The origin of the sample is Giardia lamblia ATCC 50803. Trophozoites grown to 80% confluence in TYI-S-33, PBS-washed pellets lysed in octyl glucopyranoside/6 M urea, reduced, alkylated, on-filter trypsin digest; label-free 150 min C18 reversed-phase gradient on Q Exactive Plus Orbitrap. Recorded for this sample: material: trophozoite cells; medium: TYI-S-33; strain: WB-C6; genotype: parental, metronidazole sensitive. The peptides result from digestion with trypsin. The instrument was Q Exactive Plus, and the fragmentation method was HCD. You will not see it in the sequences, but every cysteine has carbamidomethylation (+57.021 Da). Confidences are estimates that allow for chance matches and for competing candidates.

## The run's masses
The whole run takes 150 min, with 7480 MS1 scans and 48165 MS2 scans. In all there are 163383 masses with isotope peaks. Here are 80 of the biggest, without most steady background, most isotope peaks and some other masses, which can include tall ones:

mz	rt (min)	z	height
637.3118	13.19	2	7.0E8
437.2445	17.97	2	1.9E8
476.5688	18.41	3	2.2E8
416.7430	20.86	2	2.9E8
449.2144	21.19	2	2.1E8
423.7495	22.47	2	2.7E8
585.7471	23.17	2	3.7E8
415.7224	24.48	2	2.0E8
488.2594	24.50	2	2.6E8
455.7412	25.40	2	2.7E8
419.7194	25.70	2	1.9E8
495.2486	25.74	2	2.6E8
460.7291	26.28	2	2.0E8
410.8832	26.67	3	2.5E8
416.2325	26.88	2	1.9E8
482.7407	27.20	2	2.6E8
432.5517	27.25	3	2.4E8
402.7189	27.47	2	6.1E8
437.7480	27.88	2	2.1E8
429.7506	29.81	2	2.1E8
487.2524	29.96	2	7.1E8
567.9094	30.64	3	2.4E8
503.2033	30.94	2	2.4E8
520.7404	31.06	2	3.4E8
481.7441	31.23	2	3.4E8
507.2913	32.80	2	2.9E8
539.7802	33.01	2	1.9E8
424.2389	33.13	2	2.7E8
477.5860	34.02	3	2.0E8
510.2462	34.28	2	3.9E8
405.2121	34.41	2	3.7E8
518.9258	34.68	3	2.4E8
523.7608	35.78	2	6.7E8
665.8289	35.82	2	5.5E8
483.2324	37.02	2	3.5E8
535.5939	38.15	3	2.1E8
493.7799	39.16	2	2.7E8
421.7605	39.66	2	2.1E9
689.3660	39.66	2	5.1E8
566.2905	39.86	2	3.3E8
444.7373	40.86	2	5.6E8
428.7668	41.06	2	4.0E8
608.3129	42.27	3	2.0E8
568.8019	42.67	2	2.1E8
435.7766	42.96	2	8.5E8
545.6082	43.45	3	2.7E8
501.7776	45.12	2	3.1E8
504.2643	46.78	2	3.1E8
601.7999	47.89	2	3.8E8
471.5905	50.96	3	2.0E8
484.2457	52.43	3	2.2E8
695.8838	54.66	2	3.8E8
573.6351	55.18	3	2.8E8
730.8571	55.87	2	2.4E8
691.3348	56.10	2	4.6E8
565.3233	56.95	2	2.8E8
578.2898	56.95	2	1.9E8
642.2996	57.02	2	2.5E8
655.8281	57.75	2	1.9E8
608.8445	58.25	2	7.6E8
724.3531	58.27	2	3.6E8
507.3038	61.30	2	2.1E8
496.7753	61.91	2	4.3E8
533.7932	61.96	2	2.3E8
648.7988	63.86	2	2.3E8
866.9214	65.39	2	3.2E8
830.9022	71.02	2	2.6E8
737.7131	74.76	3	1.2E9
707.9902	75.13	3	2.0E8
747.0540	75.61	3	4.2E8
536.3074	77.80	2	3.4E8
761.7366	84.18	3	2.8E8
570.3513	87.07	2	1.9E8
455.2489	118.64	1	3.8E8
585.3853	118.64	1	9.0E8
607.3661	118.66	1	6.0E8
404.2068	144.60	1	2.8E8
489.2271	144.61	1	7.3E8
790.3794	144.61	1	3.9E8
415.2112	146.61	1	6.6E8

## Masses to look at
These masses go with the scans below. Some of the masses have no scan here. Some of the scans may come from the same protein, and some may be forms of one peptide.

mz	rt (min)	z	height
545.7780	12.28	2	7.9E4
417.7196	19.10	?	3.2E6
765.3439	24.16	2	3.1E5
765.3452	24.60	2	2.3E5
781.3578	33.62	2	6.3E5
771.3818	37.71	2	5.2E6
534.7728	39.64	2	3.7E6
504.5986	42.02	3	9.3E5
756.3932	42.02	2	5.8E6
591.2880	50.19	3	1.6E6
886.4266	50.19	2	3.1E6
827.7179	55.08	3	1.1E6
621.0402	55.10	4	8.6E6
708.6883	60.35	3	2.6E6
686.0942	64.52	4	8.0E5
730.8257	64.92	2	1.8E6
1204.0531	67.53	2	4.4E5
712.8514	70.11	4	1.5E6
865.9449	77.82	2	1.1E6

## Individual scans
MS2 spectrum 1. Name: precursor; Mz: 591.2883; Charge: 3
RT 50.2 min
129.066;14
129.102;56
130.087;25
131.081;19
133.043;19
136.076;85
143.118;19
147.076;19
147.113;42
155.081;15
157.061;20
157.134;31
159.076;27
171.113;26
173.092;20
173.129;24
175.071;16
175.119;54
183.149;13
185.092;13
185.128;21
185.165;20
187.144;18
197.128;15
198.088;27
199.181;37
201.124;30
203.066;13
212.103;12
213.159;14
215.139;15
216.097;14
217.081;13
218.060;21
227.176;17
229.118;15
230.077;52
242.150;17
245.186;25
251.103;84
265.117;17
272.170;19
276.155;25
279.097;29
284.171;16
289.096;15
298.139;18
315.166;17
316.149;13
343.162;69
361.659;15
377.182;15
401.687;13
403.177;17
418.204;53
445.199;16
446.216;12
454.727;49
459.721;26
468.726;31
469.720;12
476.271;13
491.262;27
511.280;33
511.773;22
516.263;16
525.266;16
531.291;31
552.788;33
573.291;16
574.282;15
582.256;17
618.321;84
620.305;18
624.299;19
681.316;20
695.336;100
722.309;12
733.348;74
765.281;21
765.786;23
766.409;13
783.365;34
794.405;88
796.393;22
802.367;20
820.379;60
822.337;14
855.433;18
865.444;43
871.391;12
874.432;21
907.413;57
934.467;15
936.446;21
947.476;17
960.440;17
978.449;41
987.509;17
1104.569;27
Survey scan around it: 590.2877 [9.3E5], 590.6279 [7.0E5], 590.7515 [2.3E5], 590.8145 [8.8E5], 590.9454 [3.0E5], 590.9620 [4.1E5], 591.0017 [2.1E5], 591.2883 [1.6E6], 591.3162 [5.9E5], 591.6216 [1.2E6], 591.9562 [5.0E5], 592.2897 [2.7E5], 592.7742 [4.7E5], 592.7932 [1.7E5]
Assignment: LPGPSGDAVASSDSINER, probability 99%
From: Uncharacterized protein (GL50803_0016935, A8B2K1)
Matched peaks: 175.119 (y1), 183.149 (a2), 242.150 (internal AVA), 298.139 (internal DSI-H2O), 315.166 (internal SIN), 316.149 (internal DSI), 343.162 (internal GDAV), 401.687 (y7-H2O²⁺), 418.204 (y3), 445.199 (y8-H2O²⁺), 491.262 (b6-H2O), 531.291 (y4), 618.321 (y5), 624.299 (b7), 695.336 (b8), 733.348 (y6), 766.409 (a9), 794.405 (b9), 802.367 (y7-H2O), 820.379 (y7), 865.444 (b10), 907.413 (y8), 934.467 (b11-H2O), 960.440 (y9-H2O), 978.449 (y9)

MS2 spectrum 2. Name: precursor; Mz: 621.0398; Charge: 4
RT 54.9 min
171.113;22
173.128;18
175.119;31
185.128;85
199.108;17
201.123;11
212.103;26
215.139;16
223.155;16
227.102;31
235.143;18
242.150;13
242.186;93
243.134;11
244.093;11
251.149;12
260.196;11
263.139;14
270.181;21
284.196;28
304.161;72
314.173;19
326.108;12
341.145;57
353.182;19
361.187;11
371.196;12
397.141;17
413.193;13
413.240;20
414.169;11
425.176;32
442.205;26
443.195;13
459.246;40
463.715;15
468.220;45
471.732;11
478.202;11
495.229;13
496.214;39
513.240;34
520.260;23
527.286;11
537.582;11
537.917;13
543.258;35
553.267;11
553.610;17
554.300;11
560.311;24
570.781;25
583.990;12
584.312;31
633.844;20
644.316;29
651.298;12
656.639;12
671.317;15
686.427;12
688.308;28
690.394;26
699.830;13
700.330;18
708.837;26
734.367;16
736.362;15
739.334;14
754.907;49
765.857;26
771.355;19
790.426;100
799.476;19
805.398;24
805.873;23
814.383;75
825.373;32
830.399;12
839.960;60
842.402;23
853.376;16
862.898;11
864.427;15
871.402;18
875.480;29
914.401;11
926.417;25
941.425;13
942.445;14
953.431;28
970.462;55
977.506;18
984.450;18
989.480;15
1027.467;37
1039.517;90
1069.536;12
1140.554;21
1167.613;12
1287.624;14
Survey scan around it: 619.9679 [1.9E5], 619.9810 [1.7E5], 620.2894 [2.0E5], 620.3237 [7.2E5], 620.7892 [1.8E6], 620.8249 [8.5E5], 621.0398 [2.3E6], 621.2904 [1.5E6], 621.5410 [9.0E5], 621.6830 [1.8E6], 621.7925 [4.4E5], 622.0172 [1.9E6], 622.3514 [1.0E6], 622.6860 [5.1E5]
Assignment: VGGGGNAPENPNEFLTTHNDHFR isolated at M+1, probability 99%
From: Uncharacterized protein (GL50803_0016935, A8B2K1)
Matched peaks: 175.119 (y1), 341.145 (internal PEN), 413.193 (y6²⁺), 425.176 (b6-NH3), 442.205 (b6), 459.246 (y3), 463.715 (y7²⁺), 495.229 (b7-H2O), 496.214 (b7-NH3), 513.240 (b7), 543.258 (y13³⁺), 570.781 (y9²⁺), 644.316 (y10²⁺), 656.639 (y16³⁺), 688.308 (y5), 699.830 (y11-H2O²⁺), 700.330 (y11-NH3²⁺), 708.837 (y11²⁺), 739.334 (b9), 765.857 (y12²⁺), 805.873 (y13-NH3²⁺), 814.383 (y13²⁺), 825.373 (y6), 853.376 (b10), 862.898 (y14-NH3²⁺), 871.402 (y14²⁺), 926.417 (y7), 984.450 (y16²⁺), 1027.467 (y8), 1140.554 (y9), 1287.624 (y10)

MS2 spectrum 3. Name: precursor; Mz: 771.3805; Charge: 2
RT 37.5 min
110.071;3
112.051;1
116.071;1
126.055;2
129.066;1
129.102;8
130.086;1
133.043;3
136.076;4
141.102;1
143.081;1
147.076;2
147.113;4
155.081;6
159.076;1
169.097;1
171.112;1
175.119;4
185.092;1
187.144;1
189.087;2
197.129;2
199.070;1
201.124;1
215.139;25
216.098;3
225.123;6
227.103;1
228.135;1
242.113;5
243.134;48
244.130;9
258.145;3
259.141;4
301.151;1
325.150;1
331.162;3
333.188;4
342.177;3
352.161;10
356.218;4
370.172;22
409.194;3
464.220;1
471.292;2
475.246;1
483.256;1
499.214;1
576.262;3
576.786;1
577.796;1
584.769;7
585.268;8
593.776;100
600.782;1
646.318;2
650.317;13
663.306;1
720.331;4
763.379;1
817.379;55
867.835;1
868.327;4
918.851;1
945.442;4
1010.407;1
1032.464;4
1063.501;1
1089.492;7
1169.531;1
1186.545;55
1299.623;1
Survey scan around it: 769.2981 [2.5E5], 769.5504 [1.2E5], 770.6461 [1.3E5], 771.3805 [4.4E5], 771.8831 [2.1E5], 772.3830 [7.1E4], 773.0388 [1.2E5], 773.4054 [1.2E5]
Assignment: EIIPGSQPGSNEGTR, probability 99%
From: Uncharacterized protein (GL50803_0016935, A8B2K1)
Matched peaks: 155.081 (internal PG), 159.076 (internal GT), 175.119 (y1), 215.139 (a2), 216.098 (internal SQ), 225.123 (b2-H2O), 242.113 (internal PGS), 243.134 (b2), 259.141 (y2-NH3), 333.188 (y3), 356.218 (b3), 370.172 (internal PGSQ), 409.194 (y8²⁺), 464.220 (y9-H2O²⁺), 584.769 (y12-H2O²⁺), 585.268 (y12-NH3²⁺), 593.776 (y12²⁺), 650.317 (y13²⁺), 663.306 (y6), 720.331 (y7), 817.379 (y8), 945.442 (y9), 1032.464 (y10), 1063.501 (b11-NH3), 1089.492 (y11), 1186.545 (y12), 1299.623 (y13)

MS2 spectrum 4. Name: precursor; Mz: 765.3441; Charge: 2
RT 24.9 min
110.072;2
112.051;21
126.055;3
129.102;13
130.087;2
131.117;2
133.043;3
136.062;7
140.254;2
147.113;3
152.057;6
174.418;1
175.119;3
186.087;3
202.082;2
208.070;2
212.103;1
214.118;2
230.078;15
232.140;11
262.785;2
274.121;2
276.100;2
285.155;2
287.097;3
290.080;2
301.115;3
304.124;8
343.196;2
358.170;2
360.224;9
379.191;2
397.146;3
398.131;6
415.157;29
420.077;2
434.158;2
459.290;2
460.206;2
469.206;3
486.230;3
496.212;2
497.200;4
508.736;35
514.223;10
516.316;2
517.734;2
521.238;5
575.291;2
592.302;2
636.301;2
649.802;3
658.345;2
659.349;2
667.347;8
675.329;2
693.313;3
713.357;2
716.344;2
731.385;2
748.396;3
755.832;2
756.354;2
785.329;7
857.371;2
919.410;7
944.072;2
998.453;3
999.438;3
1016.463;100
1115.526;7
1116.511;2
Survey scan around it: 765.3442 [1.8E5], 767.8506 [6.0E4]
Assignment: NDGQVPPEGSTTDGR, probability 99%
From: Uncharacterized protein (GL50803_0016935, A8B2K1)
Matched peaks: 175.119 (y1), 186.087 (internal GQ), 202.082 (a2), 230.078 (b2), 232.140 (y2), 285.155 (internal GQV), 287.097 (b3), 301.115 (internal DGQ), 397.146 (b4-H2O), 398.131 (b4-NH3), 415.157 (b4), 460.206 (y9²⁺), 486.230 (a5), 496.212 (b5-H2O), 497.200 (b5-NH3), 508.736 (y10²⁺), 514.223 (b5), 636.301 (y6), 693.313 (y7), 919.410 (y9), 998.453 (y10-H2O), 999.438 (y10-NH3), 1016.463 (y10), 1115.526 (y11)

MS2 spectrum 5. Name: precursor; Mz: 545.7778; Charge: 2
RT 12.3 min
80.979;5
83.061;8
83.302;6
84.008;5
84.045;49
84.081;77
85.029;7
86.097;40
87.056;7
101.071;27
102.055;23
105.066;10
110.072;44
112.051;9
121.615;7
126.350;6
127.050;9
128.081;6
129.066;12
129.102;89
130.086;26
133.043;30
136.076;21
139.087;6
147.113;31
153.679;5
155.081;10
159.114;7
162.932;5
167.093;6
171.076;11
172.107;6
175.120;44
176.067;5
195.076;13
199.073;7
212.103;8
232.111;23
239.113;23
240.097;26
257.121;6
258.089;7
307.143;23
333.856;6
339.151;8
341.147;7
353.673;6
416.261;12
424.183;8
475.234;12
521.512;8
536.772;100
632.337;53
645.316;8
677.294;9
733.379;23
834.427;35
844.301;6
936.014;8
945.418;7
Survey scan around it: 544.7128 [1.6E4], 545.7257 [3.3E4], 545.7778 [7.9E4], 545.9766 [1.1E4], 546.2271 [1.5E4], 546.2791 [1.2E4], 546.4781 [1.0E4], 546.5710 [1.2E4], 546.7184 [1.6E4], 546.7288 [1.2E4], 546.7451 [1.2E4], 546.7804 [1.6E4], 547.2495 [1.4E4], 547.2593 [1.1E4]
Assignment: QQTTSEAVAR, probability 99%
From: Uncharacterized protein (GL50803_0016935, A8B2K1)
Matched peaks: 84.045 (immonium E-H2O), 101.071 (a1), 102.055 (immonium E), 175.120 (y1), 239.113 (b2-H2O), 240.097 (b2-NH3), 257.121 (b2), 341.147 (b3-NH3), 416.261 (y4), 536.772 (precursor-H2O²⁺), 632.337 (y6), 733.379 (y7), 834.427 (y8)

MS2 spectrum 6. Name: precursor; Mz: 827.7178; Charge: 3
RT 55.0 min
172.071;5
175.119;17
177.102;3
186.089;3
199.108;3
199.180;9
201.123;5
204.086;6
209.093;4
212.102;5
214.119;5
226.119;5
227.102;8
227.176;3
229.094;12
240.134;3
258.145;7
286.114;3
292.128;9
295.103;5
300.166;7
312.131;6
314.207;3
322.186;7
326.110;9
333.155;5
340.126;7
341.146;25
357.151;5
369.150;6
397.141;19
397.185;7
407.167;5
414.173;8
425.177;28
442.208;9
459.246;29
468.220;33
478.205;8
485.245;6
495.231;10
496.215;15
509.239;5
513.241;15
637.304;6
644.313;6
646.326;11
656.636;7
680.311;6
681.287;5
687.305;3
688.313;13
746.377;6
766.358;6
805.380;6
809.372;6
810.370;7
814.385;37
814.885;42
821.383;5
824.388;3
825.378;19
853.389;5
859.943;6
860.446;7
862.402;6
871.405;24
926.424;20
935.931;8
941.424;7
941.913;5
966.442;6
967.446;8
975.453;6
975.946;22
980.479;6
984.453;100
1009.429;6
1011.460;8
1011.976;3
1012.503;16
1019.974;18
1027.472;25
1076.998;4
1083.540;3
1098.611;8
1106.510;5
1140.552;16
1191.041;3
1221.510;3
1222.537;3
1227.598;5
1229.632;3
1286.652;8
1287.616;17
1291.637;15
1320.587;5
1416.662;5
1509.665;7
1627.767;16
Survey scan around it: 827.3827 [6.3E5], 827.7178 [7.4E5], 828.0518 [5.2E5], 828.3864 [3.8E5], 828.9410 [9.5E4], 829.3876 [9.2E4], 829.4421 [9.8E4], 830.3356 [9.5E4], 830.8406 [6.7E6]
Assignment: VGGGGNAPENPNEFLTTHNDHFR isolated at M+1, probability 99%
From: Uncharacterized protein (GL50803_0016935, A8B2K1)
Matched peaks: 172.071 (internal GN), 175.119 (y1), 186.089 (internal NA), 199.108 (internal PE-CO), 209.093 (internal PE-H2O), 212.102 (internal NP), 214.119 (b3), 227.102 (internal PE), 229.094 (internal GGN), 286.114 (internal GGGN), 322.186 (y2), 341.146 (internal PEN), 425.177 (b6-NH3), 442.208 (b6), 459.246 (y3), 485.245 (a7), 495.231 (b7-H2O), 496.215 (b7-NH3), 513.241 (b7), 644.313 (y10²⁺), 681.287 (internal PENPNE), 688.313 (y5), 805.380 (y13-H2O²⁺), 814.385 (y13²⁺), 814.885 (y13²⁺ M+1), 821.383 (precursor-H2O³⁺), 825.378 (y6), 853.389 (b10), 862.402 (y14-H2O²⁺), 871.405 (y14²⁺), 926.424 (y7), 935.931 (y15²⁺), 975.453 (y16-H2O²⁺), 975.946 (y16-NH3²⁺), 984.453 (y16²⁺), 1011.460 (b20²⁺), 1019.974 (y17²⁺), 1027.472 (y8), 1076.998 (y18²⁺), 1140.552 (y9), 1191.041 (y22²⁺), 1287.616 (y10), 1416.662 (y11), 1627.767 (y13)

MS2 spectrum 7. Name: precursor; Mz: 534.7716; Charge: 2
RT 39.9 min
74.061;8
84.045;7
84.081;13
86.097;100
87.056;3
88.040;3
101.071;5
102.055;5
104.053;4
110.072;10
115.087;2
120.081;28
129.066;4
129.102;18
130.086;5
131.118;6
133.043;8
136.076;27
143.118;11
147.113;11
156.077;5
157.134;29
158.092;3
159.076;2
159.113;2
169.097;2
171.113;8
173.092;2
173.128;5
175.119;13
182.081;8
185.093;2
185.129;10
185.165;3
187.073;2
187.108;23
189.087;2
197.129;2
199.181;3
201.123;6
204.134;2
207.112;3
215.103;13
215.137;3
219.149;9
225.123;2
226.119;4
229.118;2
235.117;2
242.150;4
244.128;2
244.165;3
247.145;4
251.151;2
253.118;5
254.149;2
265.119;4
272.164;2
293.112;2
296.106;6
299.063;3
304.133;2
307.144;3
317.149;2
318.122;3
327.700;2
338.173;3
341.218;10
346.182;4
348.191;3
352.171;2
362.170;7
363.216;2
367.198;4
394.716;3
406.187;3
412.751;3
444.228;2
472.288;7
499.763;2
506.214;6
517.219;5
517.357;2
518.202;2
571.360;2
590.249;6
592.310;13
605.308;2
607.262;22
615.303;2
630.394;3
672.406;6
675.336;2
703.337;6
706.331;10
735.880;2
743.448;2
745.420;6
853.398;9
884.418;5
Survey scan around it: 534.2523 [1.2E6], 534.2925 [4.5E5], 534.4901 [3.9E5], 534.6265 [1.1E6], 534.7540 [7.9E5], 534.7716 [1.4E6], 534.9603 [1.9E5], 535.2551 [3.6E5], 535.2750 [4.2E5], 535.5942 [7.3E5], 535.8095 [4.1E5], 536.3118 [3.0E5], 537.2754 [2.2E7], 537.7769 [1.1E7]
Assignment: AIYEPQYGK, probability 99%
From: Uncharacterized protein (GL50803_0016935, A8B2K1)
Matched peaks: 84.045 (immonium E-H2O), 84.081 (immonium K-NH3), 86.097 (immonium L/I), 101.071 (immonium Q), 102.055 (immonium E), 129.102 (y1-H2O), 130.086 (y1-NH3), 136.076 (immonium Y), 147.113 (y1), 157.134 (a2), 185.129 (b2), 187.108 (y2-NH3), 204.134 (y2), 348.191 (b3), 352.171 (y6-H2O²⁺), 367.198 (y3), 592.310 (y5), 703.337 (y6-H2O), 884.418 (y7)
Apparently also in the isolation window: DVFVTCGGGR/2 at m/z 534.25, with 175.119 (y1), 215.103 (b2), 346.182 (y4), 362.170 (b3), 506.214 (y5), 607.262 (y6), 706.331 (y7), 853.398 (y8)

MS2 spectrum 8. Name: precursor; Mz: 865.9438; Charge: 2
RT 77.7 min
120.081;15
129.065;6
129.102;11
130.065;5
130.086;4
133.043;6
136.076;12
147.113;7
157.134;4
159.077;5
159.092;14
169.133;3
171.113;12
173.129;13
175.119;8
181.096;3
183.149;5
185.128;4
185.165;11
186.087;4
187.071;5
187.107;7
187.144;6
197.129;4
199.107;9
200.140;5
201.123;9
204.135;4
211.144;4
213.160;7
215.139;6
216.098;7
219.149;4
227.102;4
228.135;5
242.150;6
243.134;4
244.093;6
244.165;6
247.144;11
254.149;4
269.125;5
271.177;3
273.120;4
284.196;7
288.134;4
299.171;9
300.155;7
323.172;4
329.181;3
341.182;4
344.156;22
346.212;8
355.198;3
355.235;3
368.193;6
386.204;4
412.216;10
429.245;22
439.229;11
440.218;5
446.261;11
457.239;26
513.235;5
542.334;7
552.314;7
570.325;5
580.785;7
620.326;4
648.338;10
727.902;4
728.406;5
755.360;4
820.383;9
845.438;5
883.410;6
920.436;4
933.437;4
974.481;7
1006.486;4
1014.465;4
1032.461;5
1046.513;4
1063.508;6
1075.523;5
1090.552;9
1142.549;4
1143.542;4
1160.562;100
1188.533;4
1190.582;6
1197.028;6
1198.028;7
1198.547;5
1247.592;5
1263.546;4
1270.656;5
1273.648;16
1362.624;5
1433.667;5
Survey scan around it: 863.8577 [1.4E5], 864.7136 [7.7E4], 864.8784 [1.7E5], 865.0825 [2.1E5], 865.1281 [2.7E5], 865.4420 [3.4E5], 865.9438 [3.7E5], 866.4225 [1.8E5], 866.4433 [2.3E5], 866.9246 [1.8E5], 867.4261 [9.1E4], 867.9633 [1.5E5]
Assignment: ASQGIIPGSVGDLEQMK isolated at M+1, probability 99%
From: Uncharacterized protein (GL50803_0016935, A8B2K1)
Matched peaks: 129.102 (y1-H2O), 130.086 (y1-NH3), 147.113 (y1), 159.077 (b2), 269.125 (b3-H2O), 273.120 (internal SQG), 284.196 (internal GII), 299.171 (internal QGI), 341.182 (internal PGSV), 344.156 (b4), 355.198 (internal IPGS), 386.204 (internal SQGI), 429.245 (a5), 439.229 (b5-H2O), 440.218 (b5-NH3), 457.239 (b5), 552.314 (b6-H2O), 570.325 (b6), 580.785 (y11²⁺), 648.338 (y5), 820.383 (y7), 1006.486 (y9), 1063.508 (y10), 1142.549 (y11-H2O), 1143.542 (y11-NH3), 1160.562 (y11), 1273.648 (y12)

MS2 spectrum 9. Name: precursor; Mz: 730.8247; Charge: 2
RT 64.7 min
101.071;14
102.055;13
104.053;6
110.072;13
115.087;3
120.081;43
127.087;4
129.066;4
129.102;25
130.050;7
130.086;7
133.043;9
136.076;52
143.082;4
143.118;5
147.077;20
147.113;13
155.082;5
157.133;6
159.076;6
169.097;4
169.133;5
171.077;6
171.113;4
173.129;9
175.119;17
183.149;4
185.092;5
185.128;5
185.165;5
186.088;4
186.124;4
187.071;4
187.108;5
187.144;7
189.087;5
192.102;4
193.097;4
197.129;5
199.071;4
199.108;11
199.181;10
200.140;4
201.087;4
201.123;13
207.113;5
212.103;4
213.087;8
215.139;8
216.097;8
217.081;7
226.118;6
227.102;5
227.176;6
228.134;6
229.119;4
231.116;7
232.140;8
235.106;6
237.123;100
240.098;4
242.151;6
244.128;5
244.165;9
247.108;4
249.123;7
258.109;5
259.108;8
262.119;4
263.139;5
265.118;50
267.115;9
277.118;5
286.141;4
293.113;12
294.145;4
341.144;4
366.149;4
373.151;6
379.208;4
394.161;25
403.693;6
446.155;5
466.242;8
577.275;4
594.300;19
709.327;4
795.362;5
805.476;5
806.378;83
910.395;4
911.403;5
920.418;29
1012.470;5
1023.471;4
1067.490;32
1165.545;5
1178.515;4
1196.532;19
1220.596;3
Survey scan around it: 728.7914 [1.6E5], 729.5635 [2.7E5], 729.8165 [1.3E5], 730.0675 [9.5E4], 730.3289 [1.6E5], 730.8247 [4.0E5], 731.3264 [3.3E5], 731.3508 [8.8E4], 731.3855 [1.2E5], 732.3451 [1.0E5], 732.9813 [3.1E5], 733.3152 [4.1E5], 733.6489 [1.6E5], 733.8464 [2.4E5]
Assignment: TYEFNPDQSFGR, probability 99%
From: Uncharacterized protein (GL50803_0016935, A8B2K1)
Matched peaks: 101.071 (immonium Q), 102.055 (immonium E), 120.081 (immonium F), 136.076 (immonium Y), 175.119 (y1), 185.092 (internal PD-CO), 207.113 (internal SF-CO), 212.103 (internal NP), 213.087 (internal PD), 216.097 (internal QS), 232.140 (y2), 235.106 (internal SF), 237.123 (a2), 247.108 (b2-H2O), 249.123 (internal EF-CO), 259.108 (internal EF-H2O), 262.119 (internal FN), 265.118 (b2), 277.118 (internal EF), 293.113 (internal YE), 341.144 (internal PDQ), 379.208 (y3), 394.161 (b3), 403.693 (y7²⁺), 466.242 (y4), 577.275 (y5-NH3), 594.300 (y5), 709.327 (y6), 806.378 (y7), 920.418 (y8), 1067.490 (y9), 1178.515 (y10-H2O), 1196.532 (y10)

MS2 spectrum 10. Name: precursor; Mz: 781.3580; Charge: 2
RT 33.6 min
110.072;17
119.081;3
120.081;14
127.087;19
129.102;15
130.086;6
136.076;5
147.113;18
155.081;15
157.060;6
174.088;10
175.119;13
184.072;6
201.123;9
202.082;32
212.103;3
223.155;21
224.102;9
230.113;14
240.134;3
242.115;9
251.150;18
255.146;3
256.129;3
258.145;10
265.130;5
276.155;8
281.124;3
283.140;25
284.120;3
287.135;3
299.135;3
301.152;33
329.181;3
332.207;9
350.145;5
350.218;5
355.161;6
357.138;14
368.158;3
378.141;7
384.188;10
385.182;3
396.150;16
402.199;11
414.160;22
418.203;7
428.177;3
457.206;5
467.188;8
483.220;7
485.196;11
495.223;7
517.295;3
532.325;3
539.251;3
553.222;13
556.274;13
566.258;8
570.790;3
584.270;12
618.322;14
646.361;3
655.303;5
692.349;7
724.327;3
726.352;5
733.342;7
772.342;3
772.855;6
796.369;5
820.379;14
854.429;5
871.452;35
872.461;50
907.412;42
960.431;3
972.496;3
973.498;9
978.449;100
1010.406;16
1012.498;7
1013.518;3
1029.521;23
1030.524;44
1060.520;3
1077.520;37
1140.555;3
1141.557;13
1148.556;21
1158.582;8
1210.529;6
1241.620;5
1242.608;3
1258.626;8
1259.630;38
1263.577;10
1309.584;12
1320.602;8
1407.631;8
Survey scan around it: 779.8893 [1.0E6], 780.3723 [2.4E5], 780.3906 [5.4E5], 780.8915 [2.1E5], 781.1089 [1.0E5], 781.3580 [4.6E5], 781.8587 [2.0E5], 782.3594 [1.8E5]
Compared with scan 1, this peptide measures about 210.14 Da lighter. Shared peaks include that scan's y1, y3, y5, y6, y7, y8 and y9. Moved by the same mass: scan 1's b7 to 414.160 (b5 here), b8 to 485.196 (b6 here), b9 to 584.270 (b7 here), b10 to 655.303 (b8 here).
Assignment: GPSGDAVASSDSINER, probability 99%
From: Uncharacterized protein (GL50803_0016935, A8B2K1)
Matched peaks: 127.087 (a2), 155.081 (b2), 175.119 (y1), 224.102 (b3-H2O), 240.134 (internal VAS-H2O), 242.115 (b3), 258.145 (internal VAS), 281.124 (b4-H2O), 287.135 (y2-NH3), 299.135 (b4), 329.181 (internal AVAS), 357.138 (internal PSGD), 396.150 (b5-H2O), 414.160 (b5), 418.203 (y3), 428.177 (internal PSGDA), 457.206 (a6), 467.188 (b6-H2O), 485.196 (b6), 556.274 (a7), 566.258 (b7-H2O), 584.270 (b7), 618.322 (y5), 655.303 (b8), 724.327 (b9-H2O), 733.342 (y6), 772.342 (precursor-H2O²⁺), 772.855 (precursor-NH3²⁺), 820.379 (y7), 907.412 (y8), 960.431 (y9-H2O), 978.449 (y9), 1077.520 (y10), 1148.556 (y11), 1263.577 (y12), 1320.602 (y13), 1407.631 (y14)

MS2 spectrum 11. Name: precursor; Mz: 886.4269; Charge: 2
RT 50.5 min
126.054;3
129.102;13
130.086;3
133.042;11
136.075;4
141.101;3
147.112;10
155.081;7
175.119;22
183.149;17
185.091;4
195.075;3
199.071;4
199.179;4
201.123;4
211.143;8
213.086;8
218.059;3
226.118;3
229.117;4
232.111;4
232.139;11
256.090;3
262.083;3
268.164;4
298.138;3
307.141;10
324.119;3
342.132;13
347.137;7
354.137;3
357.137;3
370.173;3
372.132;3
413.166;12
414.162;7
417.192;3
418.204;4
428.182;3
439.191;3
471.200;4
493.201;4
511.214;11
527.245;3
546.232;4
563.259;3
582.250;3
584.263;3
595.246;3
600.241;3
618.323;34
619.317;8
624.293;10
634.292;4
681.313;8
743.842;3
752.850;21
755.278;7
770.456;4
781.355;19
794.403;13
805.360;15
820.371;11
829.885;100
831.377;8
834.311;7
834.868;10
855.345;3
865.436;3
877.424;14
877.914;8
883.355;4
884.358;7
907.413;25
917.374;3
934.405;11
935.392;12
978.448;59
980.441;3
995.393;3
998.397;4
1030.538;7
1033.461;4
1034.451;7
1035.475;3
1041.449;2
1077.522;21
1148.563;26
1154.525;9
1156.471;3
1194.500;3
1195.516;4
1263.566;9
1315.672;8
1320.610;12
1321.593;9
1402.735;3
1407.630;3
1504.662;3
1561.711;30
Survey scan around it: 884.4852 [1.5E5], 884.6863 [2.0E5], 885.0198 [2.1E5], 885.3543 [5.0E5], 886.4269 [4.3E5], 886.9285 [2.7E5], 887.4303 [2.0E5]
The same neutral mass as scan 1, in a different charge state and at about the same time. Recurring here: that scan's b9, b10, y1, y3, y5, y7, y8 and y9.
Assignment: LPGPSGDAVASSDSINER, probability 99%
From: Uncharacterized protein (GL50803_0016935, A8B2K1)
Matched peaks: 155.081 (internal PG), 175.119 (y1), 183.149 (a2), 185.091 (internal PS), 201.123 (internal SI), 211.143 (b2), 268.164 (b3), 357.137 (internal PSGD), 418.204 (y3), 511.214 (internal PGPSGD), 527.245 (internal PSGDAV), 618.323 (y5), 624.293 (b7), 743.842 (y15-H2O²⁺), 752.850 (y15²⁺), 781.355 (y16²⁺), 794.403 (b9), 820.371 (y7), 829.885 (y17²⁺), 865.436 (b10), 877.424 (precursor-H2O²⁺), 877.914 (precursor-NH3²⁺), 907.413 (y8), 978.448 (y9), 1077.522 (y10), 1148.563 (y11), 1154.525 (b13), 1263.566 (y12), 1320.610 (y13), 1407.630 (y14), 1504.662 (y15), 1561.711 (y16)

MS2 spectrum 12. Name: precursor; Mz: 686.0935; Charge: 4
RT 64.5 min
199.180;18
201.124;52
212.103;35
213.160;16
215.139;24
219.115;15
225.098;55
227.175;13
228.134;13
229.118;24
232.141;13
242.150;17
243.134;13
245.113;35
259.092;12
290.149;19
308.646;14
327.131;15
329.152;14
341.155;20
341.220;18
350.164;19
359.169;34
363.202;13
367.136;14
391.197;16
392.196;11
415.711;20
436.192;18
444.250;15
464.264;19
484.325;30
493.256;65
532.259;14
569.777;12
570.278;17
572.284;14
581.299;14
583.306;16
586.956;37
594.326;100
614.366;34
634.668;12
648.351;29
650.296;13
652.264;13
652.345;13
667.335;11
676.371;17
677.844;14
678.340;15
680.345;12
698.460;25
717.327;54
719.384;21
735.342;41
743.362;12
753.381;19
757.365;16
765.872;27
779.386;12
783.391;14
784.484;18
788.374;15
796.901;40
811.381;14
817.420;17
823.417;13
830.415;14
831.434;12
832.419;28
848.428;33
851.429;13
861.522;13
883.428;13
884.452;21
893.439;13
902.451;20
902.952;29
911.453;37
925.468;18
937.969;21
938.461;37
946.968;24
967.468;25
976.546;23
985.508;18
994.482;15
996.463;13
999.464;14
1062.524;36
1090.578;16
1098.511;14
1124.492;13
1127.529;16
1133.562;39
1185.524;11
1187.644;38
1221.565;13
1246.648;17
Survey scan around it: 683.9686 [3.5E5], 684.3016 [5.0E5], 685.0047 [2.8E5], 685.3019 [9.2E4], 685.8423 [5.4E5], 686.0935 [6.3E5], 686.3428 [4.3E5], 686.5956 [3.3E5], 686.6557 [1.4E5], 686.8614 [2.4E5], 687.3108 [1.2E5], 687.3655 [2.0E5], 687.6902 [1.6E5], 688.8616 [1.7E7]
Assignment: SHPNPTTLAGTASSTALAHDNLYSSVK isolated at M+1, probability 99%
From: Uncharacterized protein (GL50803_0016935, A8B2K1)
Matched peaks: 225.098 (b2), 242.150 (internal LAG), 308.646 (b6-H2O²⁺), 359.169 (b7-H2O²⁺), 367.136 (internal HDN), 391.197 (internal NLY), 415.711 (b8-H2O²⁺), 436.192 (b4), 583.306 (y5), 717.327 (b7-H2O), 735.342 (b7), 753.381 (y14²⁺), 796.901 (y15²⁺), 823.417 (y16-H2O²⁺), 830.415 (b8-H2O), 832.419 (y16²⁺), 848.428 (b8), 902.952 (y18-NH3²⁺), 911.453 (y18²⁺), 925.468 (y8), 937.969 (y19-H2O²⁺), 938.461 (y19-NH3²⁺), 946.968 (y19²⁺), 1062.524 (y9), 1133.562 (y10), 1246.648 (y11)

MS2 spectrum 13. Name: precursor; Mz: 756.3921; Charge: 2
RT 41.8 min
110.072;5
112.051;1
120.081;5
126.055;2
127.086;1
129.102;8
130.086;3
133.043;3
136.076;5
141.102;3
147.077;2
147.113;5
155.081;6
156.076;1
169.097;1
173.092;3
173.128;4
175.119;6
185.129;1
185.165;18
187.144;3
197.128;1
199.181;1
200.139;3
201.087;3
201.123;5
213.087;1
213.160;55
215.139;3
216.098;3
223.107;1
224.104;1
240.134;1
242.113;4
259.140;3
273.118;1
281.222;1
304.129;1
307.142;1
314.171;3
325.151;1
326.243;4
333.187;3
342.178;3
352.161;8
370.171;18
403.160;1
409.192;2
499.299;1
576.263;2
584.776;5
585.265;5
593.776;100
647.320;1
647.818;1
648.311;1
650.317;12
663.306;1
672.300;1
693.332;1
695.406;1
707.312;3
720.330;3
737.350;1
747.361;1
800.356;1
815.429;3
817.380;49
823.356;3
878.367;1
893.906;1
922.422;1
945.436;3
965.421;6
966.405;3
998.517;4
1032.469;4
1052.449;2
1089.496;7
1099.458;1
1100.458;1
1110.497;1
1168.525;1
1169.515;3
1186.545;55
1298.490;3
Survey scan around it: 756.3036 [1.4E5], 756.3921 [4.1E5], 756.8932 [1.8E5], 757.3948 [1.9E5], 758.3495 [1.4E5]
Assignment: VLIPGSQPGSNEGTR, probability 99%
From: Uncharacterized protein (GL50803_0016935, A8B2K1)
Matched peaks: 127.086 (internal PG-CO), 155.081 (internal PG), 175.119 (y1), 185.165 (a2), 213.160 (b2), 216.098 (internal SQ), 224.104 (internal PGS-H2O), 242.113 (internal PGS), 259.140 (y2-NH3), 273.118 (internal GSQ), 326.243 (b3), 333.187 (y3), 370.171 (internal PGSQ), 409.192 (y8²⁺), 584.776 (y12-H2O²⁺), 585.265 (y12-NH3²⁺), 593.776 (y12²⁺), 650.317 (y13²⁺), 663.306 (y6), 695.406 (b7), 720.330 (y7), 800.356 (y8-NH3), 817.380 (y8), 945.436 (y9), 1032.469 (y10), 1089.496 (y11), 1168.525 (y12-H2O), 1169.515 (y12-NH3), 1186.545 (y12)

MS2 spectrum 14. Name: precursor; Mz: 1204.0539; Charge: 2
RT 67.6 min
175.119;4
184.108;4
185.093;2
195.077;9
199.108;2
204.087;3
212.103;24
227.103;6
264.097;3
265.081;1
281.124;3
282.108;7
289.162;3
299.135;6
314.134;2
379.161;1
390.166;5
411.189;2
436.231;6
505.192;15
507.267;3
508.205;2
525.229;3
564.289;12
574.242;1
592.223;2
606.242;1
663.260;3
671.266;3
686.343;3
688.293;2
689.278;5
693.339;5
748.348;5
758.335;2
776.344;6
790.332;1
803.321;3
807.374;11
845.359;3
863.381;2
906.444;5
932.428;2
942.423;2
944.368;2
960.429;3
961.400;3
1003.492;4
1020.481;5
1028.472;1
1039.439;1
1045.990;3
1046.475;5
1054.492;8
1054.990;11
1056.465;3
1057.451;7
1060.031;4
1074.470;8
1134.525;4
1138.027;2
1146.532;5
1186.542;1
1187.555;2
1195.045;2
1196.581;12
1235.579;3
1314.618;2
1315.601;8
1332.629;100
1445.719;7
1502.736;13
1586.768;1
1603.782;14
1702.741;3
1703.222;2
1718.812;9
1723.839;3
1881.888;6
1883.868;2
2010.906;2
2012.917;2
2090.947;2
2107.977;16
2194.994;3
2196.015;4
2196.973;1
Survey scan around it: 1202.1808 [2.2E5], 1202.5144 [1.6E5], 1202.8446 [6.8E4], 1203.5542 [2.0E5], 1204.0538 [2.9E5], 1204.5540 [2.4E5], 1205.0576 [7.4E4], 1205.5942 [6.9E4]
Assignment: NPSPEYDTGLPTNNVNEGAFNR isolated at M+1, probability 99%
From: Uncharacterized protein (GL50803_0016935, A8B2K1)
Matched peaks: 175.119 (y1), 184.108 (a2), 185.093 (internal PS), 195.077 (b2-NH3), 199.108 (internal PT), 212.103 (b2), 227.103 (internal PE), 281.124 (b3-H2O), 282.108 (b3-NH3), 289.162 (y2), 299.135 (b3), 314.134 (internal SPE), 379.161 (b4-NH3), 390.166 (internal PEY), 411.189 (internal PSPE), 436.231 (y3), 505.192 (internal PEYD), 507.267 (y4), 508.205 (b5-NH3), 525.229 (b5), 564.289 (y5), 606.242 (internal PEYDT), 663.260 (internal PEYDTG), 671.266 (b6-NH3), 688.293 (b6), 689.278 (internal PSPEYD), 693.339 (y6), 803.321 (b7), 807.374 (y7), 906.444 (y8), 932.428 (y17-H2O²⁺), 944.368 (b9-NH3), 961.400 (b9), 1020.481 (y9), 1046.475 (a10), 1054.492 (y19²⁺), 1054.990 (y19²⁺ M+1), 1056.465 (b10-H2O), 1057.451 (b10-NH3), 1074.470 (b10), 1134.525 (y10), 1138.027 (y21-NH3²⁺), 1146.532 (y21²⁺), 1195.045 (precursor-NH3²⁺), 1235.579 (y11), 1314.618 (y12-H2O), 1315.601 (y12-NH3), 1332.629 (y12), 1445.719 (y13), 1502.736 (y14), 1586.768 (y15-NH3), 1603.782 (y15), 1718.812 (y16), 1881.888 (y17), 2010.906 (y18), 2090.947 (y19-NH3), 2107.977 (y19), 2194.994 (y20), 2196.015 (y20 M+1)

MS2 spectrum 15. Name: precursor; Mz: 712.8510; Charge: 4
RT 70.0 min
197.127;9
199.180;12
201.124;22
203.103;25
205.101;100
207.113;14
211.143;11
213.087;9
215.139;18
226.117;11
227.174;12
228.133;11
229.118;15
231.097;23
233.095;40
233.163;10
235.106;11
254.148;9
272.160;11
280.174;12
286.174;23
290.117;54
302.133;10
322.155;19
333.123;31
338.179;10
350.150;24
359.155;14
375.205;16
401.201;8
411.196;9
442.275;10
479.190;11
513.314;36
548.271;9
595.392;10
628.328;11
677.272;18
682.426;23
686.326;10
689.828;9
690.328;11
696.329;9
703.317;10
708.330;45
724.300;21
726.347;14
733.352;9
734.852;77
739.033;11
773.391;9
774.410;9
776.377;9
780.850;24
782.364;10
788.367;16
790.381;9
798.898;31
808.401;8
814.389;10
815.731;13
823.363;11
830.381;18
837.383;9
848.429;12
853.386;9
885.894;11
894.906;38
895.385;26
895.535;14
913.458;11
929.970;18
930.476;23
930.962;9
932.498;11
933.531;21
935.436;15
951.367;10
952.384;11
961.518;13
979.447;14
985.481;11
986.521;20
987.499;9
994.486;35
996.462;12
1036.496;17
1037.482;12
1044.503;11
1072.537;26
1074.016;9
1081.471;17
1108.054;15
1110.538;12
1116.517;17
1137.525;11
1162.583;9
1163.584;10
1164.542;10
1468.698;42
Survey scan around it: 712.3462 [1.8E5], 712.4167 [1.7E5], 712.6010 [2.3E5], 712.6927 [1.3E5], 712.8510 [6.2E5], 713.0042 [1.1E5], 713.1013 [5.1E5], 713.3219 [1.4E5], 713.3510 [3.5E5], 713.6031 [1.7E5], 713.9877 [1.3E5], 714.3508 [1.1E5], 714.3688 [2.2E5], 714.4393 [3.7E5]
Assignment: TMGITEAGVEYVKPPHTTFCDAPVAR isolated at M+1, probability 99%
From: Uncharacterized protein (GL50803_0016935, A8B2K1)
Matched peaks: 197.127 (internal PV), 201.124 (internal VE-CO), 203.103 (internal TT), 205.101 (a2), 213.087 (internal TE-H2O), 215.139 (internal IT), 228.133 (internal AGV), 229.118 (internal VE), 231.097 (internal TE), 233.095 (b2), 254.148 (internal GIT-H2O), 272.160 (internal GIT), 290.117 (b3), 302.133 (internal TEA), 359.155 (internal TEAG), 401.201 (internal GITE), 442.275 (y4), 513.314 (y5), 686.326 (y12²⁺), 708.330 (precursor-NH3⁴⁺), 726.347 (y13-NH3²⁺), 734.852 (y13²⁺), 739.033 (y20³⁺), 788.367 (y7), 790.381 (y14-NH3²⁺), 798.898 (y14²⁺), 815.731 (y22³⁺), 848.429 (y15²⁺), 929.970 (y16²⁺), 930.476 (y16²⁺ M+1), 935.436 (y8), 985.481 (y17-H2O²⁺), 994.486 (y17²⁺), 1036.496 (y9), 1072.537 (y19²⁺), 1108.054 (y20²⁺), 1110.538 (b20²⁺), 1137.525 (y10), 1163.584 (y21-H2O²⁺), 1468.698 (y13)

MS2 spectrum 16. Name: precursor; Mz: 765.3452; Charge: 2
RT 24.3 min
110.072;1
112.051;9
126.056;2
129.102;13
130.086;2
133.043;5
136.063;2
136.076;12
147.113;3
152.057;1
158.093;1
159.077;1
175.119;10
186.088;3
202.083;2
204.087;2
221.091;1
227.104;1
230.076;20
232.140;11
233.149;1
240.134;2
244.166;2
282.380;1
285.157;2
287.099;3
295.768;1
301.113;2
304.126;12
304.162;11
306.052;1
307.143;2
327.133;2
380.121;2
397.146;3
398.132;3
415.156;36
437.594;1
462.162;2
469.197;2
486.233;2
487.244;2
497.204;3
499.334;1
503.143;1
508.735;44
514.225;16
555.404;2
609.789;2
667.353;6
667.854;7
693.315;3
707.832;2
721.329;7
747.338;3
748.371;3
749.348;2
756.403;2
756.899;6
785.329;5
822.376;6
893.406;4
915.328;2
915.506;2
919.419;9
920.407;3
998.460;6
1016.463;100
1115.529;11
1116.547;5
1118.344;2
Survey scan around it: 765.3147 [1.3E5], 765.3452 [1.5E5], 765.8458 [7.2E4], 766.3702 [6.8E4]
Same precursor as scan 4. Recurring here: scan 4's b5, y1, y2, y7, y9, y10, y10²⁺ and y11.
Assignment: NDGQVPPEGSTTDGR, probability 99%
From: Uncharacterized protein (GL50803_0016935, A8B2K1)
Matched peaks: 158.093 (y1-NH3), 175.119 (y1), 186.088 (internal GQ), 202.083 (a2), 227.104 (internal PE), 230.076 (b2), 232.140 (y2), 285.157 (internal GQV), 287.099 (b3), 301.113 (internal DGQ), 397.146 (b4-H2O), 398.132 (b4-NH3), 415.156 (b4), 486.233 (a5), 508.735 (y10²⁺), 514.225 (b5), 693.315 (y7), 919.419 (y9), 998.460 (y10-H2O), 1016.463 (y10), 1115.529 (y11)

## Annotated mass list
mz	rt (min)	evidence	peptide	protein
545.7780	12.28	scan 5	QQTTSEAVAR	Uncharacterized protein (A8B2K1)
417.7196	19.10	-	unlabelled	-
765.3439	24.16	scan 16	NDGQVPPEGSTTDGR	Uncharacterized protein (A8B2K1)
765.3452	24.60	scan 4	NDGQVPPEGSTTDGR	Uncharacterized protein (A8B2K1)
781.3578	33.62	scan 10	GPSGDAVASSDSINER	Uncharacterized protein (A8B2K1)
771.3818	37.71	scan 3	EIIPGSQPGSNEGTR	Uncharacterized protein (A8B2K1)
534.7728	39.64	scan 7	AIYEPQYGK	Uncharacterized protein (A8B2K1)
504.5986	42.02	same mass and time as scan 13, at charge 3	VLIPGSQPGSNEGTR	Uncharacterized protein (A8B2K1)
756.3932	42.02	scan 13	VLIPGSQPGSNEGTR	Uncharacterized protein (A8B2K1)
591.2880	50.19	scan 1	LPGPSGDAVASSDSINER	Uncharacterized protein (A8B2K1)
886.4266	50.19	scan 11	LPGPSGDAVASSDSINER	Uncharacterized protein (A8B2K1)
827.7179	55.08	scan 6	VGGGGNAPENPNEFLTTHNDHFR isolated at M+1	Uncharacterized protein (A8B2K1)
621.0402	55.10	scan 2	VGGGGNAPENPNEFLTTHNDHFR isolated at M+1	Uncharacterized protein (A8B2K1)
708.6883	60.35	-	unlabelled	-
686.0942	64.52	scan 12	SHPNPTTLAGTASSTALAHDNLYSSVK isolated at M+1	Uncharacterized protein (A8B2K1)
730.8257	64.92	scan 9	TYEFNPDQSFGR	Uncharacterized protein (A8B2K1)
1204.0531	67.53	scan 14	NPSPEYDTGLPTNNVNEGAFNR isolated at M+1	Uncharacterized protein (A8B2K1)
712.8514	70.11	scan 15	TMGITEAGVEYVKPPHTTFCDAPVAR isolated at M+1	Uncharacterized protein (A8B2K1)
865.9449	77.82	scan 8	ASQGIIPGSVGDLEQMK isolated at M+1	Uncharacterized protein (A8B2K1)

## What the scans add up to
- Scans 1, 2, 3, 4, 5, 6, 7, 8, 9, 10, 11, 12, 13, 14, 15 and 16: 13 peptides of Uncharacterized protein (GL50803_0016935, A8B2K1). These scans cover residues 36-45, 122-136, 146-157, 207-223, 267-281, 446-494, 516-533, 614-639, 779-810 and 816-830 of its 874 residues.